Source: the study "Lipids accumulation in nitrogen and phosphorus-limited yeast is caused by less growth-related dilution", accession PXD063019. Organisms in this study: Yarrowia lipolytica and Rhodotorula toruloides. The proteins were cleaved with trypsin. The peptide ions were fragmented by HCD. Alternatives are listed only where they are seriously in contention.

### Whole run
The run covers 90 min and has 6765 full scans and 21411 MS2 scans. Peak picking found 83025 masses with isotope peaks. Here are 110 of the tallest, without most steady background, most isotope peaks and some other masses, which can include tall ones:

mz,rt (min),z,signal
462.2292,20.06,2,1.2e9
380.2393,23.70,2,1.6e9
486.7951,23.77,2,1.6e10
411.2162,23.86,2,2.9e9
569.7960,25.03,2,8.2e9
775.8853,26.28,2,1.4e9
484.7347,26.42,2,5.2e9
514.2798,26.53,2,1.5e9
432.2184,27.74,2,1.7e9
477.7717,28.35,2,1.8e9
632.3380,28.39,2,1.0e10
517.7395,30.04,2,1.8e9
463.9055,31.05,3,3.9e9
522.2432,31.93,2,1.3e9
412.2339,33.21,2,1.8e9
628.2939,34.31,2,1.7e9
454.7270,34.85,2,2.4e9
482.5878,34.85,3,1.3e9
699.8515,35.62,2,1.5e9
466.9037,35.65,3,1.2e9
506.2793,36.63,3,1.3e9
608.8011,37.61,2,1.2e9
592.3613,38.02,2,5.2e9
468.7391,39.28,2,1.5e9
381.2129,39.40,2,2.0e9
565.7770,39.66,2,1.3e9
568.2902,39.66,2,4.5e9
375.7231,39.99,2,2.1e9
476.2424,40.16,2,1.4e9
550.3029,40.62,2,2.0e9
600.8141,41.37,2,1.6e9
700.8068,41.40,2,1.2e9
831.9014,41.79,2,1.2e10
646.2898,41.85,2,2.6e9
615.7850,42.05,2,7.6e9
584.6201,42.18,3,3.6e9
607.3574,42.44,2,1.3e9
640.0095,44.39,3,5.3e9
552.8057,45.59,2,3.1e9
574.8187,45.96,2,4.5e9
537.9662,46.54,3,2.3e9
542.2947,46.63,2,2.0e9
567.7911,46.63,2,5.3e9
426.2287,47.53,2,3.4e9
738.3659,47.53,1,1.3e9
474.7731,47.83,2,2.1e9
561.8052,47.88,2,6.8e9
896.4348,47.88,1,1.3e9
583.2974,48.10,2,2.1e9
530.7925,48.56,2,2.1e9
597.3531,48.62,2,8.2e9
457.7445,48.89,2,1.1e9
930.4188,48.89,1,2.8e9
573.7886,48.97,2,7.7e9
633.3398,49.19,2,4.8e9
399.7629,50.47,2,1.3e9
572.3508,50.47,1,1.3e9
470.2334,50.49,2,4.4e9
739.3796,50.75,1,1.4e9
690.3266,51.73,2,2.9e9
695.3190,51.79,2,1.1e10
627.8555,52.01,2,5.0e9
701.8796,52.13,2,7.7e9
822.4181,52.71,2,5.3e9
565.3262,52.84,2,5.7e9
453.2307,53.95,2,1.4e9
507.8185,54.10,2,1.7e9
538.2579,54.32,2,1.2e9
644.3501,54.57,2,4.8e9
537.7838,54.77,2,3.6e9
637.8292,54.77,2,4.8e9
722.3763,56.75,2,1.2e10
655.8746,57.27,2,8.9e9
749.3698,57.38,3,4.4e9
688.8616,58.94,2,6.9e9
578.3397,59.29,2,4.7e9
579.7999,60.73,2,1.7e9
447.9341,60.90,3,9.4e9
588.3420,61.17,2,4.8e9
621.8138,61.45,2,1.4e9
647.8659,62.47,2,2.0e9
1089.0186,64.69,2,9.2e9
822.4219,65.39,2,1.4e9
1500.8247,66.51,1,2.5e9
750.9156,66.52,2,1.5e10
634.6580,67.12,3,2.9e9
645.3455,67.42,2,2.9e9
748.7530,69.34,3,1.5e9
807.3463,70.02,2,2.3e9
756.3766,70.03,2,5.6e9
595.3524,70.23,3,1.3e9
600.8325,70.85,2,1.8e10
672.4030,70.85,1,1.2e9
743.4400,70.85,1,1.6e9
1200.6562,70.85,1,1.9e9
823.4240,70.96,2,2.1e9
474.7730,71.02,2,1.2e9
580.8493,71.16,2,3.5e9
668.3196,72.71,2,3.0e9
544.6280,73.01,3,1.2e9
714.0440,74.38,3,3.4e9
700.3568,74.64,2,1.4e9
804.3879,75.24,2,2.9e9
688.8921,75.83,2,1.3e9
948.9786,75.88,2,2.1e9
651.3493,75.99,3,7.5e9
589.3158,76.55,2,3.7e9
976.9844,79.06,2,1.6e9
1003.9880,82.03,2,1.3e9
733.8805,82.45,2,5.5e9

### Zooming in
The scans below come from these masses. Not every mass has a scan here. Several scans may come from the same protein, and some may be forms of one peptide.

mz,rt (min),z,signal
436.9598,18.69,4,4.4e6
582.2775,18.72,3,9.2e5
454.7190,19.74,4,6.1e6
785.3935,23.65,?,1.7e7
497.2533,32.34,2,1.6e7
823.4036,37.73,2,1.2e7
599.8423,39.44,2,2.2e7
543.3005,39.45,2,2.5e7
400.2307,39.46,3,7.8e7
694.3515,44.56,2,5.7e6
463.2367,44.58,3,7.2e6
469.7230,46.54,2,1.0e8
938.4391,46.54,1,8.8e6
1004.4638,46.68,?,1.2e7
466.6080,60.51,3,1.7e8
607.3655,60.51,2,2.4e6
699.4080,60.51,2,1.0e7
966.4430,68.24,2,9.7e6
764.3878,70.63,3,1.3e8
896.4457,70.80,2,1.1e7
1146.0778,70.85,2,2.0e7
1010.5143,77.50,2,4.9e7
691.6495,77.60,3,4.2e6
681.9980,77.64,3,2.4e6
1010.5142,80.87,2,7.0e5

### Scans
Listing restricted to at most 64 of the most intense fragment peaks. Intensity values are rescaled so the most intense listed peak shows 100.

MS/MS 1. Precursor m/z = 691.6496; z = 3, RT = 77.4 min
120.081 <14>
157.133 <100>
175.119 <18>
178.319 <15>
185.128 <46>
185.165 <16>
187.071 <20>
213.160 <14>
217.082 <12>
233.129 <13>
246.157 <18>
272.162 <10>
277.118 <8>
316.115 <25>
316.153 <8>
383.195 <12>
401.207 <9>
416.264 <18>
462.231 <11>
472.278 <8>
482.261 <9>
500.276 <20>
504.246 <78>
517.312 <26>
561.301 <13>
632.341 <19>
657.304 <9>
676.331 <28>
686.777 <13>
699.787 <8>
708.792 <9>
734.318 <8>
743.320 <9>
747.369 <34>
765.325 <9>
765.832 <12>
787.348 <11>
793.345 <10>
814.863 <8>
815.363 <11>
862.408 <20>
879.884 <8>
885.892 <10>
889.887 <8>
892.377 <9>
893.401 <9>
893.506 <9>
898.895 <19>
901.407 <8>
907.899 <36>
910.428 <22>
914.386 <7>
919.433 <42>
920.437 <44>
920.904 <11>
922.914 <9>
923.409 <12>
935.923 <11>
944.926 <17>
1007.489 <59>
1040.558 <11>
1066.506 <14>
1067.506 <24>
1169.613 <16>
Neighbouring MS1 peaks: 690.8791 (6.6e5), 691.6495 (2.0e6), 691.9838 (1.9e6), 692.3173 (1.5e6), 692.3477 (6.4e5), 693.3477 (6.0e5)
Matched peaks:
* 157.133 = a2
* 504.246 = y9++
* 1007.489 = y9
* 185.128 = b2
* 747.369 = y7
* 517.312 = y5
* 910.428 = y8
* 500.276 = b5
* 632.341 = y6
* 175.119 = y1
* 416.264 = y4
* 944.926 = y17++
* 185.165 = VL-CO internal
* 213.160 = VL internal
* 217.082 = SE internal
* 383.195 = b4-H2O
* 935.923 = y17-H2O++
* 787.348 = y14++
* 272.162 = b3
* 401.207 = b4
* 893.401 = y8-NH3
* 482.261 = b5-H2O
* 901.407 = y16++
* 316.153 = SEV internal
* 472.278 = a5
Sequence: ALSEVLGETLPYDDTGALR plus an iron(III) ion in place of three protons (+52.911 Da), site not determined [45%]; else ALSEVLGETLPYDDTGAIR and an iron(III) ion in place of three protons (+52.911 Da), position not fixed by the fragments [45%]
I/L variants: identical fragment masses.

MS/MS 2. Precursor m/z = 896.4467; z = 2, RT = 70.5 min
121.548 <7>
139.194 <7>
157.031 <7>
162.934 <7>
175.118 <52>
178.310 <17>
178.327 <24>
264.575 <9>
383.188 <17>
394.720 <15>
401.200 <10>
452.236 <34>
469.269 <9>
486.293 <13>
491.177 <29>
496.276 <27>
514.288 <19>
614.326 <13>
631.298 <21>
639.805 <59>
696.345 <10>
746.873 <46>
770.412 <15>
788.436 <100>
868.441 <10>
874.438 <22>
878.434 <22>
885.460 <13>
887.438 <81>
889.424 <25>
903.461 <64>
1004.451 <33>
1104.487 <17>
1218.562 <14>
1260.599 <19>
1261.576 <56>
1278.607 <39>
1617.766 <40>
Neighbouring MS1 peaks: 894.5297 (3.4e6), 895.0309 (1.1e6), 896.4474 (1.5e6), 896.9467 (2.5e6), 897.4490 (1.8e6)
Matched peaks:
* 788.436 = y7
* 887.438 = parent-H2O++
* 903.461 = y8
* 639.805 = y11++
* 1261.576 = y11-NH3
* 175.118 = y1
* 746.873 = y13++
* 1617.766 = b15
* 1278.607 = y11
* 452.236 = y8++
* 1004.451 = b9
* 491.177 = PYDD internal
* 496.276 = b5-H2O
* 889.424 = b8
* 631.298 = y11-NH3++
* 514.288 = b5
* 1260.599 = y11-H2O
* 383.188 = b4-H2O
* 770.412 = y7-H2O
* 885.460 = y8-H2O
* 486.293 = a5
* 696.345 = y12++
* 401.200 = b4
Sequence: LGETLPYDDTGALRDR [45%]; else LGETLPYDDTGAIRDR [45%]
I/L variants: identical fragment masses.

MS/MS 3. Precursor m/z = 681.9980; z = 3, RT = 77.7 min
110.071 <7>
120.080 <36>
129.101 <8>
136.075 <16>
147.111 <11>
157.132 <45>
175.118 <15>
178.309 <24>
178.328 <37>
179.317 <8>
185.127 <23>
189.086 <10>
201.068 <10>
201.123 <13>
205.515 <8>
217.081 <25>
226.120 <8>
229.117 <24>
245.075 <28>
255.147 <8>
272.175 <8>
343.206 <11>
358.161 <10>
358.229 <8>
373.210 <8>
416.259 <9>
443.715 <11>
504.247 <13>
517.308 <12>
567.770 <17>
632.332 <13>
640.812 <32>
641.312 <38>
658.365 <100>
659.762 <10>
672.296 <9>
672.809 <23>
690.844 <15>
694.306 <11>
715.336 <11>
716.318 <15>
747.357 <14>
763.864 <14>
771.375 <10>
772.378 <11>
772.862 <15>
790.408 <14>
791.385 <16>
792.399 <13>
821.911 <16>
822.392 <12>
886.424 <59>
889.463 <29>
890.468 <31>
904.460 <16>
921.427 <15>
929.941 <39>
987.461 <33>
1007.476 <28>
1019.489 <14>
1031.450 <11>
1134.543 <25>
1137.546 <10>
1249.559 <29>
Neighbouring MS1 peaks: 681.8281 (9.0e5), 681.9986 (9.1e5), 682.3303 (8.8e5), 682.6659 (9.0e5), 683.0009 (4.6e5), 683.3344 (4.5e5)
Matched peaks:
* 157.132 = a2
* 1007.476 = y9
* 1134.543 = b11
* 185.127 = b2
* 136.075 = Imm-Y
* 716.318 = y13++
* 921.427 = y17-H2O++
* 175.118 = y1
* 772.862 = y14++
* 747.357 = y7
* 763.864 = y14-H2O++
* 1019.489 = b10-H2O
* 504.247 = y9++
* 632.332 = y6
* 517.308 = y5
* 822.392 = y15++
* 416.259 = y4
Sequence: ALSEVLGETLPYDDTGALR, carrying an aluminium ion in place of three protons (+23.958 Da) at an undetermined site [45%]; else ALSEVLGETLPYDDTGAIR + an aluminium ion in place of three protons (+23.958 Da) (site open) [45%]
I/L variants: identical fragment masses.

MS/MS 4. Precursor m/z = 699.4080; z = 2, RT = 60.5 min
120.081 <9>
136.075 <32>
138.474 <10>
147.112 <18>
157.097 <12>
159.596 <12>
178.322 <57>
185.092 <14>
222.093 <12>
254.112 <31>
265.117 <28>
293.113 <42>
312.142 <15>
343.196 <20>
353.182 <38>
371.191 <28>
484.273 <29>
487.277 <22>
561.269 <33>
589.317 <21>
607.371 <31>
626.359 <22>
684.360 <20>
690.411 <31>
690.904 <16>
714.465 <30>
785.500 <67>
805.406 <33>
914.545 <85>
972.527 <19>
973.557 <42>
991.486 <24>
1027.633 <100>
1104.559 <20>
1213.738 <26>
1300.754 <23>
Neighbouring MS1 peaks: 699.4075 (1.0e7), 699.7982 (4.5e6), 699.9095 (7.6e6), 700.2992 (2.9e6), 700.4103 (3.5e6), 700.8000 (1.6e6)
Matched peaks:
* 1027.633 = y9
* 914.545 = y8
* 785.500 = y7
* 353.182 = b4-H2O
* 690.411 = parent-H2O++
* 254.112 = b3-H2O
* 607.371 = y11++
* 714.465 = y6
* 484.273 = b5
* 371.191 = b4
* 1213.738 = y11
* 1300.754 = y12
* 626.359 = b12++
* 343.196 = a4
* 684.360 = b7
* 147.112 = y1
* 690.904 = parent-NH3++
* 185.092 = b2
* 157.097 = a2
Sequence: PSSVLEAVQALRK [99%]

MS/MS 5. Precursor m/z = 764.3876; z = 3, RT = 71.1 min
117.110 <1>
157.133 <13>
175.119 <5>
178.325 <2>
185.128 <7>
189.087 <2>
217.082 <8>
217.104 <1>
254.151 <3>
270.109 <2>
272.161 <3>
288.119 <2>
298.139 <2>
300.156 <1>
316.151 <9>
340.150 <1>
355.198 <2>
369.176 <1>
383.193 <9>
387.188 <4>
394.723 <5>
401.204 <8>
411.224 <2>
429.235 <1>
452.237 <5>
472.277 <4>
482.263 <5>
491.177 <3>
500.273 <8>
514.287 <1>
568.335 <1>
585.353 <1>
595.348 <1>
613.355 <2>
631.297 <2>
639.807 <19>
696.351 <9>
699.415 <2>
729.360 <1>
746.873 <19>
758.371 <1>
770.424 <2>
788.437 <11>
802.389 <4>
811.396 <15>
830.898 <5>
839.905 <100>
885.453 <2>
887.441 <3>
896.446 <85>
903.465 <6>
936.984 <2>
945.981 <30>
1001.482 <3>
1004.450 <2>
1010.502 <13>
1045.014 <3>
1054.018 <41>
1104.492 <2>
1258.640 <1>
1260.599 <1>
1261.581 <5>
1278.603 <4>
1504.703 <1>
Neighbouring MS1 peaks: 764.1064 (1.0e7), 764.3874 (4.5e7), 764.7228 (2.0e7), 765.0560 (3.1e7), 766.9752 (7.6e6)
Matched peaks:
* 839.905 = y15++
* 896.446 = y16++
* 1054.018 = y19++
* 945.981 = y17++
* 746.873 = y13++
* 639.807 = y11++
* 811.396 = y14++
* 157.133 = a2
* 1010.502 = y18++
* 788.437 = y7
* 696.351 = y12++
* 316.151 = SEV internal
* 383.193 = b4-H2O
* 217.082 = SE internal
* 500.273 = b5
* 401.204 = b4
* 185.128 = b2
* 903.465 = y8
* 394.723 = y7++
* 482.263 = b5-H2O
* 830.898 = y15-H2O++
* 1261.581 = y11-NH3
* 175.119 = y1
* 452.237 = y8++
* 802.389 = y14-H2O++
* 472.277 = a5
* 1278.603 = y11
* 887.441 = y16-H2O++
* 272.161 = b3
* 491.177 = PYDD internal
* 254.151 = b3-H2O
* 1045.014 = y19-H2O++
* 613.355 = b6
* 288.119 = GET internal
* 298.139 = SEV-H2O internal
* 631.297 = y11-NH3++
* 936.984 = y17-H2O++
* 770.424 = y7-H2O
* 885.453 = y8-H2O
* 189.087 = SE-CO internal
* 270.109 = GET-H2O internal
* 595.348 = b6-H2O
* 429.235 = LSEV internal
* 1260.599 = y11-H2O
* 300.156 = LGE internal
Sequence: ALSEVLGETLPYDDTGALRDR [50%]; else ALSEVLGETLPYDDTGAIRDR [50%]
I/L variants: identical fragment masses.

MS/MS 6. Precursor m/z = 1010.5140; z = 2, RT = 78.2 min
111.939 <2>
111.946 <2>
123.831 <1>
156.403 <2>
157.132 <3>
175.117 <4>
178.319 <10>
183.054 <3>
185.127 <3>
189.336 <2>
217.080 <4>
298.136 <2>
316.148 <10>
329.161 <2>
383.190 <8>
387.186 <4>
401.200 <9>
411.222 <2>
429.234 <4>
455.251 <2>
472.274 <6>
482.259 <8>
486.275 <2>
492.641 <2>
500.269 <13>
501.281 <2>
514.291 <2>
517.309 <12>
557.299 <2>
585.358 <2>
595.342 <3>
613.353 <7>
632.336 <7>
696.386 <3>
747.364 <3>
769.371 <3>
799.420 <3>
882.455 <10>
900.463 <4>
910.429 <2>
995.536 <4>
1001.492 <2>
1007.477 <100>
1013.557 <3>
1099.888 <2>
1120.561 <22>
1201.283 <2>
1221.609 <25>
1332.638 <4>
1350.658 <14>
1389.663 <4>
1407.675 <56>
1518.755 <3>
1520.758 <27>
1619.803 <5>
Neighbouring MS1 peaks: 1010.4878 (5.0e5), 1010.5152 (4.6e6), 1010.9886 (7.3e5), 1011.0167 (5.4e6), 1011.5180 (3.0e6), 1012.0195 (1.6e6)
Matched peaks:
* 1007.477 = y9
* 1407.675 = y13
* 1520.758 = y14
* 1221.609 = y11
* 1120.561 = y10
* 1350.658 = y12
* 500.269 = b5
* 517.309 = y5
* 882.455 = b9-H2O
* 316.148 = SEV internal
* 401.200 = b4
* 482.259 = b5-H2O
* 383.190 = b4-H2O
* 632.336 = y6
* 613.353 = b6
* 472.274 = a5
* 1619.803 = y15
* 1389.663 = y13-H2O
* 995.536 = b10-H2O
* 900.463 = b9
* 429.234 = LSEV internal
* 175.117 = y1
* 217.080 = SE internal
* 1332.638 = y12-H2O
* 1013.557 = b10
* 799.420 = b8
* 595.342 = b6-H2O
* 185.127 = b2
* 747.364 = y7
* 157.132 = a2
* 1001.492 = parent-H2O++
* 910.429 = y8
* 585.358 = a6
Sequence: ALSEVLGETLPYDDTGALR [50%]; else ALSEVLGETLPYDDTGAIR [50%]
I/L variants: identical fragment masses.

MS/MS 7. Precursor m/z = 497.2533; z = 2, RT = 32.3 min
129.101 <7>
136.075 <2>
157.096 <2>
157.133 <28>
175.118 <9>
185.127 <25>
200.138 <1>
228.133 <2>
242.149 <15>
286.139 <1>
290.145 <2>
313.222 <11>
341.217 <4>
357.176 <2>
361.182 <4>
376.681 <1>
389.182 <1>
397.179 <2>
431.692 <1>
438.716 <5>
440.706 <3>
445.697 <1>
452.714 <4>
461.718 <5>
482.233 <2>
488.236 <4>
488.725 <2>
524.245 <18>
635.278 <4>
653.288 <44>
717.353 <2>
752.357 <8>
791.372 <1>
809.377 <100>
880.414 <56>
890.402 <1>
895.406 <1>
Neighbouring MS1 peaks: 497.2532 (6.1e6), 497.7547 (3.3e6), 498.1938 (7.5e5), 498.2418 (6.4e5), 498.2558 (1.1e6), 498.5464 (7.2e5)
Matched peaks:
* 809.377 = y7
* 880.414 = y8
* 653.288 = y5
* 157.133 = a2
* 185.127 = b2
* 524.245 = y4
* 242.149 = b3
* 313.222 = a4
* 175.118 = y1
* 752.357 = y6
* 129.101 = GV-CO internal
* 361.182 = y3
* 635.278 = y5-H2O
* 341.217 = b4
* 440.706 = y8++
* 357.176 = AGVE internal
* 157.096 = GV internal
* 136.075 = Imm-Y
* 228.133 = AGV internal
* 290.145 = y2
* 286.139 = GVE internal
* 376.681 = y6++
* 791.372 = y7-H2O
Sequence: IAGVEYADR [99%]

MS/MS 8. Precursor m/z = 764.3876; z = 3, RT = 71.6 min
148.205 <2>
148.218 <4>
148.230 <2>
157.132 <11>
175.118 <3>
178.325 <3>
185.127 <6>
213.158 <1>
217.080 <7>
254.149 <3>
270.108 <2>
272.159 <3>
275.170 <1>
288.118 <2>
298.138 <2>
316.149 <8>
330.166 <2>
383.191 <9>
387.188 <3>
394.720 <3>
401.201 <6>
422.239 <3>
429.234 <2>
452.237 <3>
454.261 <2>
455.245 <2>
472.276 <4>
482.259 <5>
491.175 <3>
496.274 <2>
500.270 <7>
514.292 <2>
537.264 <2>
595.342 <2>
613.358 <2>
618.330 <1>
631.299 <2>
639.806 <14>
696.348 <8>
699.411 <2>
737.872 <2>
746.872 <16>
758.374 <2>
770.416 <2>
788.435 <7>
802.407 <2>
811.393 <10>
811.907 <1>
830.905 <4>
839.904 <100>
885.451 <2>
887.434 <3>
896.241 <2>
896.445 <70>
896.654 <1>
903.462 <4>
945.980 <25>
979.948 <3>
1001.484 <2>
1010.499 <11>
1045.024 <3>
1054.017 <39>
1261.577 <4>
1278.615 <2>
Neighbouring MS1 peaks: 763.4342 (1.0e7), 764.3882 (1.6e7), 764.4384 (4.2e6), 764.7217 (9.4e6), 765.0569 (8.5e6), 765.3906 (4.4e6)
Matched peaks:
* 839.904 = y15++
* 896.445 = y16++
* 1054.017 = y19++
* 945.980 = y17++
* 746.872 = y13++
* 639.806 = y11++
* 1010.499 = y18++
* 157.132 = a2
* 811.393 = y14++
* 383.191 = b4-H2O
* 696.348 = y12++
* 316.149 = SEV internal
* 500.270 = b5
* 788.435 = y7
* 217.080 = SE internal
* 185.127 = b2
* 401.201 = b4
* 482.259 = b5-H2O
* 903.462 = y8
* 1261.577 = y11-NH3
* 830.905 = y15-H2O++
* 472.276 = a5
* 272.159 = b3
* 491.175 = PYDD internal
* 175.118 = y1
* 394.720 = y7++
* 887.434 = y16-H2O++
* 254.149 = b3-H2O
* 452.237 = y8++
* 613.358 = b6
* 429.234 = LSEV internal
* 595.342 = b6-H2O
* 298.138 = SEV-H2O internal
* 1278.615 = y11
* 270.108 = GET-H2O internal
* 288.118 = GET internal
* 631.299 = y11-NH3++
* 330.166 = LSE internal
* 885.451 = y8-H2O
* 737.872 = y13-H2O++
* 213.158 = VL internal
Sequence: ALSEVLGETLPYDDTGALRDR [50%]; else ALSEVLGETLPYDDTGAIRDR [50%]
I/L variants: identical fragment masses.

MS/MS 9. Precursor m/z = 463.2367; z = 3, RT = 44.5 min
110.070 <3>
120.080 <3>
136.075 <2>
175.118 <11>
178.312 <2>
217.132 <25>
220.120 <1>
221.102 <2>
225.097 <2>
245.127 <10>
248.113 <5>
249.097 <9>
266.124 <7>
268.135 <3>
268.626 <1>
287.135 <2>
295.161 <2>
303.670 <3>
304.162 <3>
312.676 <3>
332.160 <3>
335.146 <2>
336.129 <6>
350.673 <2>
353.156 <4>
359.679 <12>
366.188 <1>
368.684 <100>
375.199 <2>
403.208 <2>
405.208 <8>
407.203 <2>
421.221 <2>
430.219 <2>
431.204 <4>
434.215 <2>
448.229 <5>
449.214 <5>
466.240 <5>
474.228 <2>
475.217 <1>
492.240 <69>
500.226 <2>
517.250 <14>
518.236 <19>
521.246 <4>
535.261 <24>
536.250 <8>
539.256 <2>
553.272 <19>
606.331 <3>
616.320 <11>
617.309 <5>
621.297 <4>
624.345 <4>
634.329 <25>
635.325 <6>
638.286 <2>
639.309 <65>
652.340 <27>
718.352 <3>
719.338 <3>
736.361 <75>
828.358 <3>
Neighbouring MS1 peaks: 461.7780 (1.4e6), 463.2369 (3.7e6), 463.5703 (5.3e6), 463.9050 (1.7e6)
Matched peaks:
* 368.684 = y6++
* 736.361 = y6
* 492.240 = y4
* 639.309 = y5
* 652.340 = b6
* 634.329 = b6-H2O
* 217.132 = PF-CO internal
* 535.261 = b5-H2O
* 553.272 = b5
* 359.679 = y6-H2O++
* 175.118 = y1
* 245.127 = PF internal
* 249.097 = b2-NH3
* 405.208 = y3
* 536.250 = b5-NH3
* 266.124 = b2
* 336.129 = b3-NH3
* 248.113 = b2-H2O
* 448.229 = b4-H2O
* 449.214 = b4-NH3
* 466.240 = b4
* 624.345 = a6
* 621.297 = y5-H2O
* 353.156 = b3
* 719.338 = y6-NH3
* 304.162 = y2
* 110.070 = Imm-H
* 120.080 = Imm-F
* 268.135 = b5-H2O++
* 718.352 = y6-H2O
* 332.160 = PFS internal
* 335.146 = b3-H2O
* 225.097 = HS internal
* 474.228 = y4-H2O
* 375.199 = b7++
* 287.135 = y2-NH3
* 268.626 = b5-NH3++
* 475.217 = y4-NH3
Sequence: QHSLSVPFSTER [99%]

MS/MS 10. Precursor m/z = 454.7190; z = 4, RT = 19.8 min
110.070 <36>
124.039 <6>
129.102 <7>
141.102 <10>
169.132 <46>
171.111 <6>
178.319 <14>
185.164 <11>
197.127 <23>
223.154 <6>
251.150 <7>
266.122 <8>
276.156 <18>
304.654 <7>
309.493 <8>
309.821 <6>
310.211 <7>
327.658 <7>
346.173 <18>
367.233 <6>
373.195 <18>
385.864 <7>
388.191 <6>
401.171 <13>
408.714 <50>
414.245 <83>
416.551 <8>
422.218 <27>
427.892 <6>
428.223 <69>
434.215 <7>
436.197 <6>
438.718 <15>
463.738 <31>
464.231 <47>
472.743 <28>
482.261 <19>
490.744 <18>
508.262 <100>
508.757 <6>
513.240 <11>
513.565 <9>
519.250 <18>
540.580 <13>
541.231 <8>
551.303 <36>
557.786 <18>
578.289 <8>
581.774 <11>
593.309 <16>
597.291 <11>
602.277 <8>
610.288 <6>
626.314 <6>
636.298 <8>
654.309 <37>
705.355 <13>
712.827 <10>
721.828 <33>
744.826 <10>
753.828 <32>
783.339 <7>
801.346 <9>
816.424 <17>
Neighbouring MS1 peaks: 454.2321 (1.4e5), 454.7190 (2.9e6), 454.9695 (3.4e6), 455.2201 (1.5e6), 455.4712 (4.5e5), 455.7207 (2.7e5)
Matched peaks:
* 508.262 = y10++
* 414.245 = y4
* 408.714 = y8++
* 464.231 = y9-NH3++
* 169.132 = a2
* 654.309 = b7
* 551.303 = y5
* 110.070 = Imm-H
* 721.828 = y15-CH4SO++
* 753.828 = y15++
* 472.743 = y9++
* 197.127 = b2
* 482.261 = b5
* 276.156 = y5++
* 373.195 = y7++
* 816.424 = y8
* 438.718 = parent-CH4SO++++
* 540.580 = y16+++
* 597.291 = b6
* 581.774 = y11++
* 744.826 = y15-H2O++
* 801.346 = b8
* 636.298 = b7-H2O
* 578.289 = y12-CH4SO++
* 266.122 = AGH internal
* 310.211 = b3
* 783.339 = b8-H2O
* 367.233 = b4
* 171.111 = IG internal
* 626.314 = a7
* 610.288 = y12++
* 388.191 = y11+++
Sequence: PVIGDDGM[+15.9949]AQAGHHPARA [99%]

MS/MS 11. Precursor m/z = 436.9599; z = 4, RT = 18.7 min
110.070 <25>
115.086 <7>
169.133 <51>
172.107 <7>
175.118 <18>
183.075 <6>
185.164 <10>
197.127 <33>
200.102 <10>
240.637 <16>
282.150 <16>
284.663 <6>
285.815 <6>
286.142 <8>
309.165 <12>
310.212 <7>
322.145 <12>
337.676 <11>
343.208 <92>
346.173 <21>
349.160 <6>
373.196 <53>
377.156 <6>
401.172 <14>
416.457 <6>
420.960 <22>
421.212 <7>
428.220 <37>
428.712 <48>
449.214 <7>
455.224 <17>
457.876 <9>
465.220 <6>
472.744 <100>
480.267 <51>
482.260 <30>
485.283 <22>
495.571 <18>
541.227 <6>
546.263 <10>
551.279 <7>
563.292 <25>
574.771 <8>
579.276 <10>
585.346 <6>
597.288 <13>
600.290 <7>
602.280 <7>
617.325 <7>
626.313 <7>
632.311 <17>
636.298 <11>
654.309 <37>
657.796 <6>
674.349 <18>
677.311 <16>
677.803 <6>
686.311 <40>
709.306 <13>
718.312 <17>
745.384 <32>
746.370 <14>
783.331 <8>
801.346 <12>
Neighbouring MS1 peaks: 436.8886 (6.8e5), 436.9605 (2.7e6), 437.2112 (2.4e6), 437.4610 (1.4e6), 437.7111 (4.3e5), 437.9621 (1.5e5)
Compared with scan 10, this peptide measures about 71.04 Da lighter. The peaks in common include scan 10's b2, b3, b5, b6, b7 and b8. Moved by the same mass, divided by the ion's charge: that scan's y4 to 343.208 (y3 here), y5 to 480.267 (y4 here), y5++ to 240.637 (y4++ here), y7++ to 337.676 (y6++ here), y8 to 745.384 (y7 here).
Matched peaks:
* 472.744 = y9++
* 343.208 = y3
* 373.196 = y7++
* 169.133 = a2
* 480.267 = y4
* 428.712 = y8-NH3++
* 686.311 = y14-CH4SO++
* 654.309 = b7
* 197.127 = b2
* 745.384 = y7
* 482.260 = b5
* 110.070 = Imm-H
* 420.960 = parent-CH4SO++++
* 674.349 = y6
* 175.118 = y1
* 718.312 = y14++
* 240.637 = y4++
* 709.306 = y14-H2O++
* 597.288 = b6
* 309.165 = y5++
* 801.346 = b8
* 337.676 = y6++
* 636.298 = b7-H2O
* 579.276 = b6-H2O
* 200.102 = AQ internal
* 546.263 = y10++
* 783.331 = b8-H2O
* 574.771 = y11++
* 617.325 = y5
* 310.212 = b3
* 421.212 = parent-CH4SO++++ M+1
* 172.107 = y3++
* 626.313 = a7
Sequence: PVIGDDGM[+15.9949]AQAGHHPAR [99%]

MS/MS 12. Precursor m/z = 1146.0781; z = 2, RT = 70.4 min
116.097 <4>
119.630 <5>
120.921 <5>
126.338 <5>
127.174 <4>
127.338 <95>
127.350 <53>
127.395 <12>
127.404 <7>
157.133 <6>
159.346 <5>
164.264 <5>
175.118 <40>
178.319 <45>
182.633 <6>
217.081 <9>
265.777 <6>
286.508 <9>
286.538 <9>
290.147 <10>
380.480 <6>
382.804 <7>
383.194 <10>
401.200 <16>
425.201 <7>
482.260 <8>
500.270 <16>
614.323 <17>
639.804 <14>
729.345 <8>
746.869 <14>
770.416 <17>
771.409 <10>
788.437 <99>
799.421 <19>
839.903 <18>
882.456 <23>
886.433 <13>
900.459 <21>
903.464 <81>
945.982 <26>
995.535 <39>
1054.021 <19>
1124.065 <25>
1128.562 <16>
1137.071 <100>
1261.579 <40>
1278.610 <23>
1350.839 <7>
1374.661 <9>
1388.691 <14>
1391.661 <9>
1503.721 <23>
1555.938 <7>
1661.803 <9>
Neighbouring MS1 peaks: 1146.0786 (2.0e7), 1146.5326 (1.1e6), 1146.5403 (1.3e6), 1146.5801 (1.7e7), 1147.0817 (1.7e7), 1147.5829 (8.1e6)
Matched peaks:
* 1137.071 = parent-H2O++
* 788.437 = y7
* 903.464 = y8
* 1261.579 = y11-NH3
* 175.118 = y1
* 995.535 = b10-H2O
* 945.982 = y17++
* 1278.610 = y11
* 1503.721 = b14
* 882.456 = b9-H2O
* 900.459 = b9
* 1054.021 = y19++
* 799.421 = b8
* 839.903 = y15++
* 770.416 = y7-H2O
* 500.270 = b5
* 401.200 = b4
* 639.804 = y11++
* 1388.691 = b13
* 746.869 = y13++
* 886.433 = y8-NH3
* 383.194 = b4-H2O
* 290.147 = y2
* 771.409 = y7-NH3
* 1374.661 = y12-NH3
* 1661.803 = b16
* 217.081 = SE internal
* 482.260 = b5-H2O
* 157.133 = a2
Sequence: ALSEVLGETLPYDDTGALRDR [50%]; else ALSEVLGETLPYDDTGAIRDR [50%]
I/L variants: identical fragment masses.

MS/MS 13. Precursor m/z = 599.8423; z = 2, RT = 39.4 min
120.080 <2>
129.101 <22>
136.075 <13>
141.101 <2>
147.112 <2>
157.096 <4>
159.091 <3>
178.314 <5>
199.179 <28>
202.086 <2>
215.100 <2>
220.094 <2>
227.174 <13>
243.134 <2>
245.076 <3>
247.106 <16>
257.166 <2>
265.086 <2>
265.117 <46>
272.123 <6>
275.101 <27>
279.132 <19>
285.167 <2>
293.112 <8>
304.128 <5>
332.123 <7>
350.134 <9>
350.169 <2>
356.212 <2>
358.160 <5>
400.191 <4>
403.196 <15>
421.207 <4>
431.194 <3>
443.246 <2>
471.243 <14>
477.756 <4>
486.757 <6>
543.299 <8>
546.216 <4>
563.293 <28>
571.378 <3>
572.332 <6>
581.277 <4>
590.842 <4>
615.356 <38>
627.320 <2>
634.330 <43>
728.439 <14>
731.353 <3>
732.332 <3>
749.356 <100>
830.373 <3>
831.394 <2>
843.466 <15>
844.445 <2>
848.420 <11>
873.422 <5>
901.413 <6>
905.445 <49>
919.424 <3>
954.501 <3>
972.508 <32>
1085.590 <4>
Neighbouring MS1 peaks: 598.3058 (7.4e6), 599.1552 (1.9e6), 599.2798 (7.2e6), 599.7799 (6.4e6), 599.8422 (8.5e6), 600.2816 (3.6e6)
Matched peaks:
* 615.356 = y6
* 972.508 = y9
* 199.179 = a2
* 129.101 = y1-H2O
* 843.466 = y8
* 471.243 = b4
* 728.439 = y7
* 227.174 = b2
* 543.299 = y10++
* 486.757 = y9++
* 358.160 = LED internal
* 1085.590 = y10
* 477.756 = y9-H2O++
* 954.501 = y9-H2O
* 443.246 = a4
* 356.212 = b3
* 147.112 = y1
Sequence: LLEDLPGRGTK [99%]

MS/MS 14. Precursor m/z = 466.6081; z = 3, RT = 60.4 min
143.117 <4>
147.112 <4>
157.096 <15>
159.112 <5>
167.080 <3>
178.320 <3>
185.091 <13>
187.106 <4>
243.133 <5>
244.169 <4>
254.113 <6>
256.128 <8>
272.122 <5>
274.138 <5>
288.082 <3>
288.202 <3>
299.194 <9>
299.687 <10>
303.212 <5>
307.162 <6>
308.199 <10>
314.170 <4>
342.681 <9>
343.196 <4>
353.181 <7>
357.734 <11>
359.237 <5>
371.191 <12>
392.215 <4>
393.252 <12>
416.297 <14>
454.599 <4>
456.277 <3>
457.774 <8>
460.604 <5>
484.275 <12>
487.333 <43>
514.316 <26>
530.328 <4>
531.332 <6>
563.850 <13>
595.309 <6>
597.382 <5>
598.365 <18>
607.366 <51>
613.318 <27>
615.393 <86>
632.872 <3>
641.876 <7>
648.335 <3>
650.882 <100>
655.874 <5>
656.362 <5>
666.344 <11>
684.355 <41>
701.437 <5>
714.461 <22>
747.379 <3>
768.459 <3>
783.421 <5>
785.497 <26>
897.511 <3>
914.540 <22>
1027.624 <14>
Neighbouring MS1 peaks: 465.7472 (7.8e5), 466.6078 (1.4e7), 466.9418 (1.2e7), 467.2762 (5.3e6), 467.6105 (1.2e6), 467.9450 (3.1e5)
Same neutral mass as scan 4, at another charge and at about the same time. Shared peaks include scan 4's b5, b7, y1, y6, y7, y8, y9 and y11++.
Matched peaks:
* 650.882 = y12++
* 615.393 = y5
* 607.366 = y11++
* 487.333 = y4
* 684.355 = b7
* 613.318 = b6
* 514.316 = y9++
* 785.497 = y7
* 914.540 = y8
* 714.461 = y6
* 598.365 = y5-NH3
* 157.096 = a2
* 1027.624 = y9
* 416.297 = y3
* 185.091 = b2
* 563.850 = y10++
* 393.252 = y7++
* 484.275 = b5
* 371.191 = b4
* 357.734 = y6++
* 666.344 = b7-H2O
* 299.687 = y5-NH3++
* 308.199 = y5++
* 457.774 = y8++
* 256.128 = SSV-H2O internal
* 353.181 = b4-H2O
* 641.876 = y12-H2O++
* 254.113 = b3-H2O
* 595.309 = b6-H2O
* 656.362 = a7
* 274.138 = SSV internal
* 783.421 = b8
* 460.604 = parent-H2O+++
* 303.212 = y2
* 272.122 = b3
* 159.112 = SV-CO internal
* 243.133 = LE internal
* 187.106 = SV internal
* 314.170 = LEA internal
* 343.196 = a4
* 147.112 = y1
* 244.169 = y4++
* 167.080 = b2-H2O
* 897.511 = y8-NH3
* 456.277 = a5
Sequence: PSSVLEAVQALRK [99%]

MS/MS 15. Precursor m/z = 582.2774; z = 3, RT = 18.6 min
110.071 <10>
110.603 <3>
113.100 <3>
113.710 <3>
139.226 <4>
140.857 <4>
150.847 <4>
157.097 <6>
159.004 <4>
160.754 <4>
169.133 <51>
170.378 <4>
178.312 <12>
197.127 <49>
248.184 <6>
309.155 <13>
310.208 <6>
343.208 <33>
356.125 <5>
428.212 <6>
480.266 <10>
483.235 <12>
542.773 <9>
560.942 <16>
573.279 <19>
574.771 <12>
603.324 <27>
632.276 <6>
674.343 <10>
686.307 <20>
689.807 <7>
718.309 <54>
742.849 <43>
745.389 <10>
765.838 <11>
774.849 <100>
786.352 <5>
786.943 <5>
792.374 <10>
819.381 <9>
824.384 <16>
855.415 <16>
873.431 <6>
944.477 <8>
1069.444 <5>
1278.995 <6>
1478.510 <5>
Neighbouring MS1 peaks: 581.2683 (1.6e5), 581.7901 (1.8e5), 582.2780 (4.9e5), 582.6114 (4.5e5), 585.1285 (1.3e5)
Same neutral mass as scan 11, at another charge and at about the same time. Shared peaks include scan 11's b2, b3, y3, y4, y6, y7, y11++ and y14++.
Matched peaks:
* 774.849 = y15++
* 718.309 = y14++
* 169.133 = a2
* 197.127 = b2
* 742.849 = y15-CH4SO++
* 343.208 = y3
* 686.307 = y14-CH4SO++
* 560.942 = parent-CH4SO+++
* 824.384 = y16++
* 574.771 = y11++
* 765.838 = y15-H2O++
* 110.071 = Imm-H
* 480.266 = y4
* 674.343 = y6
* 745.389 = y7
* 542.773 = y11-CH4SO++
* 944.477 = y9
* 689.807 = y13++
* 310.208 = b3
* 632.276 = y12++
* 873.431 = y8
Sequence: PVIGDDGM[+15.9949]AQAGHHPAR [99%]

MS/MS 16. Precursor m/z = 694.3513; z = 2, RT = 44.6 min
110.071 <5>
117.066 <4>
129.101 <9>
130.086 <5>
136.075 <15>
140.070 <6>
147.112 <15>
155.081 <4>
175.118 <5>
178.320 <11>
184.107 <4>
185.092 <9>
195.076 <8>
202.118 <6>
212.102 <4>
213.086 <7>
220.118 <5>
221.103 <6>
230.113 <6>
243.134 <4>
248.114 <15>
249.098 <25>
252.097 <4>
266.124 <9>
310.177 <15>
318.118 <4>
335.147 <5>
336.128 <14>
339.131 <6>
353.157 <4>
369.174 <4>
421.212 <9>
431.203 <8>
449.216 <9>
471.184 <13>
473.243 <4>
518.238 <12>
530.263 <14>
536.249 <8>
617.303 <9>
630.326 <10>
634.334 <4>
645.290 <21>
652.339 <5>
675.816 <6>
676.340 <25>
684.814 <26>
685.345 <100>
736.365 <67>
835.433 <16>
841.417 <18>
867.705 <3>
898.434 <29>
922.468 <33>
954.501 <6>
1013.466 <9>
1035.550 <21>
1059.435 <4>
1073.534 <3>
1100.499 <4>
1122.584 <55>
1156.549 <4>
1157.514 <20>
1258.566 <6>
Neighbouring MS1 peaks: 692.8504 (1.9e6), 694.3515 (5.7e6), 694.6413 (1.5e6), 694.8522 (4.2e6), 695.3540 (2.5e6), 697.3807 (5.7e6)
Same neutral mass as scan 9, in a different charge state and at about the same time. Shared peaks include scan 9's b2, b3, b6, y1 and y6.
Matched peaks:
* 685.345 = parent-H2O++
* 736.365 = y6
* 1122.584 = y10
* 922.468 = y8
* 249.098 = b2-NH3
* 1035.550 = y9
* 835.433 = y7
* 248.114 = b2-H2O
* 336.128 = b3-NH3
* 630.326 = y11++
* 266.124 = b2
* 449.216 = b4-NH3
* 536.249 = b5-NH3
* 175.118 = y1
* 110.071 = Imm-H
* 335.147 = b3-H2O
* 652.339 = b6
* 634.334 = b6-H2O
* 353.157 = b3
Sequence: QHSLSVPFSTER [99%]

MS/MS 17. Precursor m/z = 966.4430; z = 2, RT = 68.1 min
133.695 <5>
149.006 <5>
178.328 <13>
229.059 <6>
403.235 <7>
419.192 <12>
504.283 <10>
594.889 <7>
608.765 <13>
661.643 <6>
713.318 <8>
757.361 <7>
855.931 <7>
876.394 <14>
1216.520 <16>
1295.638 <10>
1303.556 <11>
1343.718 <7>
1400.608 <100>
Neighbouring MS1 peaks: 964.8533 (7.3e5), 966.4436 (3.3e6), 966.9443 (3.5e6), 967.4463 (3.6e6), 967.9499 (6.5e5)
Matched peaks:
* 1400.608 = y11
* 1216.520 = y9
* 876.394 = y6
* 608.765 = y9++
* 419.192 = b4
* 1303.556 = y10
* 713.318 = y5
Sequence: AFAELPSPQDYPDYYR [90%]

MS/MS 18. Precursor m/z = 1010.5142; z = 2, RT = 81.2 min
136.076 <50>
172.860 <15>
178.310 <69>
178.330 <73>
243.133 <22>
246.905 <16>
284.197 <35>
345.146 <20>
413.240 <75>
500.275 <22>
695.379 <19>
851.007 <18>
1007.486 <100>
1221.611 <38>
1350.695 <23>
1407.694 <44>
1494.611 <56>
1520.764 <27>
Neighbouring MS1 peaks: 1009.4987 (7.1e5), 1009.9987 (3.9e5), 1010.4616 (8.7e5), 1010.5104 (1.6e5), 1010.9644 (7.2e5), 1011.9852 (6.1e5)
Matched peaks:
* 1007.486 = y9
* 136.076 = Imm-Y
* 1407.694 = y13
* 1221.611 = y11
* 1520.764 = y14
* 500.275 = b5
Sequence: ALSEVLGETLPYDDTGALR [30%]; else ALSEVLGETLPYDDTGAIR [30%]
I/L variants: identical fragment masses.

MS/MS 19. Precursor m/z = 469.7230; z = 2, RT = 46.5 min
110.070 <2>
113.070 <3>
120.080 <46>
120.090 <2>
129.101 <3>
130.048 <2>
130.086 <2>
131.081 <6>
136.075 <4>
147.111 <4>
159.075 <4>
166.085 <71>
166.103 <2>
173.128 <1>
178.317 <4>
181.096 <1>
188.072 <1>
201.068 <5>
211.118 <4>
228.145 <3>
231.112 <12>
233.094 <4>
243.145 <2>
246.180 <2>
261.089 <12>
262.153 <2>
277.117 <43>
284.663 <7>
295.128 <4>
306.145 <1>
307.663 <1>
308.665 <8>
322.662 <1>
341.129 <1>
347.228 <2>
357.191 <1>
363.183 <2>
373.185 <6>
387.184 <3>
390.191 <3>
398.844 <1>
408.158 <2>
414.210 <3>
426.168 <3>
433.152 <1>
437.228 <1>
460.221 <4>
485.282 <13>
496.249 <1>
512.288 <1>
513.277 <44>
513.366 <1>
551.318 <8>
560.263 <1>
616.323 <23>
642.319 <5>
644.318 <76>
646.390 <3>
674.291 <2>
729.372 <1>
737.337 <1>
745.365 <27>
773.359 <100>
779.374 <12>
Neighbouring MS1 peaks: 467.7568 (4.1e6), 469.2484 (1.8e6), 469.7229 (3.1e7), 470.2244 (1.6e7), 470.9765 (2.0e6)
Matched peaks:
* 773.359 = b7
* 644.318 = b6
* 166.085 = y1
* 120.080 = Imm-F
* 513.277 = b5
* 277.117 = y2-H2O
* 745.365 = a7
* 616.323 = a6
* 485.282 = a5
* 261.089 = ME internal
* 233.094 = ME-CO internal
* 295.128 = y2
* 211.118 = b2-NH3
* 228.145 = b2
* 426.168 = y3
* 414.210 = b4
* 387.184 = b7++
* 408.158 = y3-H2O
* 496.249 = b5-NH3
* 357.191 = b3
* 322.662 = b6++
Sequence: AREGVMEF [99%]

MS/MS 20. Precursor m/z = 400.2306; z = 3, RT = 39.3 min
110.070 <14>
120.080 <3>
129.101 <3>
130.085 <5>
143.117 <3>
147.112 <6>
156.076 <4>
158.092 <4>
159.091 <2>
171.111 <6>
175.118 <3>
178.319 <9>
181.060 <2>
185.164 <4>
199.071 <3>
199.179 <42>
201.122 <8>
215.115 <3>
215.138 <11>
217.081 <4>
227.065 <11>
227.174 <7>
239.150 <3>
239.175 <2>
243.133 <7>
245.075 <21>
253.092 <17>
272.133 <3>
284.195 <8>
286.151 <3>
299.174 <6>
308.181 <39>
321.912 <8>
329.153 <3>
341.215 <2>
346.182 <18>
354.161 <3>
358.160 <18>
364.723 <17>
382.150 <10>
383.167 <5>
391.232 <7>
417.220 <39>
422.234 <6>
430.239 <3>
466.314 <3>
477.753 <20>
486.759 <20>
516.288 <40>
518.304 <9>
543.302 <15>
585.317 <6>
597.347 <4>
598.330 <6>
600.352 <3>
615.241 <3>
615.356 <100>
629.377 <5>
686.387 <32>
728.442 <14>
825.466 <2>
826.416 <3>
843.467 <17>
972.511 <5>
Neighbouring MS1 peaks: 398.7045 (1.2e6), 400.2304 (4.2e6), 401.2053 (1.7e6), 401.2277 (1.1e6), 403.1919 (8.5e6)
The same neutral mass as scan 13, in a different charge state and at about the same time. Recurring here: that scan's b2, y1, y6, y7, y8, y9, y9++ and y10++.
Matched peaks:
* 615.356 = y6
* 199.179 = a2
* 308.181 = y6++
* 245.075 = ED internal
* 477.753 = y9-H2O++
* 486.759 = y9++
* 358.160 = LED internal
* 364.723 = y7++
* 843.467 = y8
* 543.302 = y10++
* 728.442 = y7
* 227.065 = ED-H2O internal
* 215.138 = LE-CO internal
* 518.304 = y5
* 227.174 = b2
* 243.133 = LE internal
* 147.112 = y1
* 422.234 = y8++
* 299.174 = y6-H2O++
* 598.330 = y6-NH3
* 130.085 = y1-NH3
* 972.511 = y9
* 597.347 = y6-H2O
* 217.081 = ED-CO internal
* 129.101 = y1-H2O
* 825.466 = y8-H2O
Sequence: LLEDLPGRGTK [99%]

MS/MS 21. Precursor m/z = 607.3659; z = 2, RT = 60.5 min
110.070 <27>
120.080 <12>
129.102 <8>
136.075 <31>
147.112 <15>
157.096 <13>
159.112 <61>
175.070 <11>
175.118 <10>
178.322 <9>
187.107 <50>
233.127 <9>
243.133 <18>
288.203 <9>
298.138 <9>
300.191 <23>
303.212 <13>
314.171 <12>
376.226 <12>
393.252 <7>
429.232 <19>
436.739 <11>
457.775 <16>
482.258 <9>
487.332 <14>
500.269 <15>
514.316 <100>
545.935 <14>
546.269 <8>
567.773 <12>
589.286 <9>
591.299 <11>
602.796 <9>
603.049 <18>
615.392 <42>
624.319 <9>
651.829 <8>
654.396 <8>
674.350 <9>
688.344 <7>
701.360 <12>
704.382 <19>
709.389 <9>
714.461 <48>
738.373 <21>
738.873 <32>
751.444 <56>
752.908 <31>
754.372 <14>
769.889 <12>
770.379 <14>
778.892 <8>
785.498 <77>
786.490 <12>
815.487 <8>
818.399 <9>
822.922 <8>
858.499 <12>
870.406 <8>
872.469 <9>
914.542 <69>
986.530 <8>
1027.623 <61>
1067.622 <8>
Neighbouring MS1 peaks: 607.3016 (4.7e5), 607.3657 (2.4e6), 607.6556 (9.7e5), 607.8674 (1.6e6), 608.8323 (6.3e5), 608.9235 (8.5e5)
Against scan 4, this peptide measures about 184.08 Da lighter. The two peak together, so the shorter may have broken off the longer in the ion source. Shared peaks include scan 4's y1, y6, y7, y8 and y9. Moved by the same mass: scan 4's b4 to 187.107 (b2 here), b5 to 300.191 (b3 here), b7 to 500.269 (b5 here).
Matched peaks:
* 514.316 = y9++
* 785.498 = y7
* 914.542 = y8
* 159.112 = a2
* 1027.623 = y9
* 187.107 = b2
* 714.461 = y6
* 615.392 = y5
* 300.191 = b3
* 429.232 = b4
* 243.133 = LE internal
* 457.775 = y8++
* 500.269 = b5
* 147.112 = y1
* 487.332 = y4
* 303.212 = y2
* 314.171 = LEA internal
* 709.389 = b7-H2O
* 482.258 = b5-H2O
* 129.102 = y1-H2O
* 1067.622 = b10
* 393.252 = y7++
Sequence: SVLEAVQALRK [99%]

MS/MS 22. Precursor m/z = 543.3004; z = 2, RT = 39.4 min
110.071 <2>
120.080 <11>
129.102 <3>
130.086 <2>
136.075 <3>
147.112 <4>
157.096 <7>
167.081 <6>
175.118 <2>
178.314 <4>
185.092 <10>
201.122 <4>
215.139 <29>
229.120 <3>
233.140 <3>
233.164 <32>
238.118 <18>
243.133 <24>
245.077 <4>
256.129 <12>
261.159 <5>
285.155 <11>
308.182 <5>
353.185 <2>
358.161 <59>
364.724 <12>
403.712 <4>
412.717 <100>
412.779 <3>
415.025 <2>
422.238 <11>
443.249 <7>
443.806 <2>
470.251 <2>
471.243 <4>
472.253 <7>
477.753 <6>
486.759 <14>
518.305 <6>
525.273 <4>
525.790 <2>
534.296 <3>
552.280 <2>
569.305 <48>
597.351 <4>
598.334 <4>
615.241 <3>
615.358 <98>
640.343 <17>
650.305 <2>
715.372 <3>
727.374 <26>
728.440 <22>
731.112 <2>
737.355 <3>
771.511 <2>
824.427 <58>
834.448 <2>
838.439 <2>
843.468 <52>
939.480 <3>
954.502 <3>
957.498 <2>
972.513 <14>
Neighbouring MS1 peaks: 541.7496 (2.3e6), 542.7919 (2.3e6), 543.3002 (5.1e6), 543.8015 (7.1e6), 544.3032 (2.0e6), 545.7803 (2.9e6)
Relative to scan 20, this peptide measures about 113.08 Da lighter. The two peak together, so the shorter may have broken off the longer in the ion source. Shared peaks include scan 20's y6, y6++, y7, y7++, y8, y8++, y9 and y9++.
Matched peaks:
* 615.358 = y6
* 358.161 = b3
* 843.468 = y8
* 215.139 = a2
* 243.133 = b2
* 728.440 = y7
* 486.759 = y9++
* 972.513 = y9
* 364.724 = y7++
* 422.238 = y8++
* 443.249 = a4
* 518.305 = y5
* 477.753 = y9-H2O++
* 308.182 = y6++
* 597.351 = y6-H2O
* 147.112 = y1
* 471.243 = b4
* 201.122 = DL-CO internal
* 245.077 = ED internal
* 598.334 = y6-NH3
* 534.296 = parent-H2O++
* 129.102 = y1-H2O
* 954.502 = y9-H2O
* 229.120 = DL internal
* 939.480 = b9
* 838.439 = b8
* 470.251 = b9++
* 130.086 = y1-NH3
Sequence: LEDLPGRGTK [99%]

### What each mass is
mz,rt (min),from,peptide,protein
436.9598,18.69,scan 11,PVIGDDGM[+15.9949]AQAGHHPAR,"NADH-ubiquinone oxidoreductase 78 kDa subunit, mitochondrial (A0A0K3CAL9)"
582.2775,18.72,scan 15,PVIGDDGM[+15.9949]AQAGHHPAR,"NADH-ubiquinone oxidoreductase 78 kDa subunit, mitochondrial (A0A0K3CAL9)"
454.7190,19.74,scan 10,PVIGDDGM[+15.9949]AQAGHHPARA,"NADH-ubiquinone oxidoreductase 78 kDa subunit, mitochondrial (A0A0K3CAL9)"
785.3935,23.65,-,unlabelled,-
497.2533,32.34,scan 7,IAGVEYADR,"NADH-ubiquinone oxidoreductase 78 kDa subunit, mitochondrial (A0A0K3CAL9)"
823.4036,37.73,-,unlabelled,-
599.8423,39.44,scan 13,LLEDLPGRGTK,Sperm nuclear basic protein PL-I isoform PLIb (A0A0K3CCE6)
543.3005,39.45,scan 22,LEDLPGRGTK,Sperm nuclear basic protein PL-I isoform PLIb (A0A0K3CCE6)
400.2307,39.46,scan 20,LLEDLPGRGTK,Sperm nuclear basic protein PL-I isoform PLIb (A0A0K3CCE6)
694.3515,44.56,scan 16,QHSLSVPFSTER,Methionine aminopeptidase (A0A2T0A531)
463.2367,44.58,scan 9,QHSLSVPFSTER,Methionine aminopeptidase (A0A2T0A531)
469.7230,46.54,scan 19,AREGVMEF,"NADH-ubiquinone oxidoreductase 78 kDa subunit, mitochondrial (A0A0K3CAL9)"
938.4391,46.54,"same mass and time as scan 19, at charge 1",AREGVMEF,"NADH-ubiquinone oxidoreductase 78 kDa subunit, mitochondrial (A0A0K3CAL9)"
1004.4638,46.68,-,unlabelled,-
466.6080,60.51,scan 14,PSSVLEAVQALRK,"NADH-ubiquinone oxidoreductase 78 kDa subunit, mitochondrial (A0A0K3CAL9)"
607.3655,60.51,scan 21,SVLEAVQALRK,"NADH-ubiquinone oxidoreductase 78 kDa subunit, mitochondrial (A0A0K3CAL9)"
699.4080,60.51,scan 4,PSSVLEAVQALRK,"NADH-ubiquinone oxidoreductase 78 kDa subunit, mitochondrial (A0A0K3CAL9)"
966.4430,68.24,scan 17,AFAELPSPQDYPDYYR,Methionine aminopeptidase (A0A2T0A531)
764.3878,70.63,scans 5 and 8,ALSEVLGETLPYDDTGALRDR (I or L uncertain),"NADH-ubiquinone oxidoreductase 78 kDa subunit, mitochondrial (A0A0K3CAL9)"
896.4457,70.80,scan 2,LGETLPYDDTGALRDR (I or L uncertain),"NADH-ubiquinone oxidoreductase 78 kDa subunit, mitochondrial (A0A0K3CAL9)"
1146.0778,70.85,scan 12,ALSEVLGETLPYDDTGALRDR (I or L uncertain),"NADH-ubiquinone oxidoreductase 78 kDa subunit, mitochondrial (A0A0K3CAL9)"
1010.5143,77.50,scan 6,ALSEVLGETLPYDDTGALR (I or L uncertain),"NADH-ubiquinone oxidoreductase 78 kDa subunit, mitochondrial (A0A0K3CAL9)"
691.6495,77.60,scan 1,ALSEVLGETLPYDDTGALR with an iron(III) ion in place of three protons (+52.911 Da); the site is not settled (I or L uncertain),"NADH-ubiquinone oxidoreductase 78 kDa subunit, mitochondrial (A0A0K3CAL9)"
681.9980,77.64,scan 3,"ALSEVLGETLPYDDTGALR, carrying an aluminium ion in place of three protons (+23.958 Da) at an undetermined site (I or L uncertain)","NADH-ubiquinone oxidoreductase 78 kDa subunit, mitochondrial (A0A0K3CAL9)"
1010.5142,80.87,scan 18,ALSEVLGETLPYDDTGALR (only a guess),"NADH-ubiquinone oxidoreductase 78 kDa subunit, mitochondrial (A0A0K3CAL9), if the peptide is right"

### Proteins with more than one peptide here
- Scans 1, 2, 3, 4, 5, 6, 7, 8, 10, 11, 12, 14, 15, 19 and 21: 9 peptides of NADH-ubiquinone oxidoreductase 78 kDa subunit, mitochondrial (FGENESH: predicted gene_3.235, A0A0K3CAL9). These scans cover residues 141-148, 425-433, 656-676, 693-705 and 761-778 of its 778 residues. Scan 18 may belong here too.
- Scans 9, 16 and 17: 2 peptides of Methionine aminopeptidase (AAT19DRAFT_15882, A0A2T0A531). These scans cover residues 100-115 and 560-571 of its 689 residues.
- Scans 13, 20 and 22: 2 peptides of Sperm nuclear basic protein PL-I isoform PLIb (FGENESH: predicted gene_1.677, A0A0K3CCE6). These scans cover residues 15-25 of its 239 residues.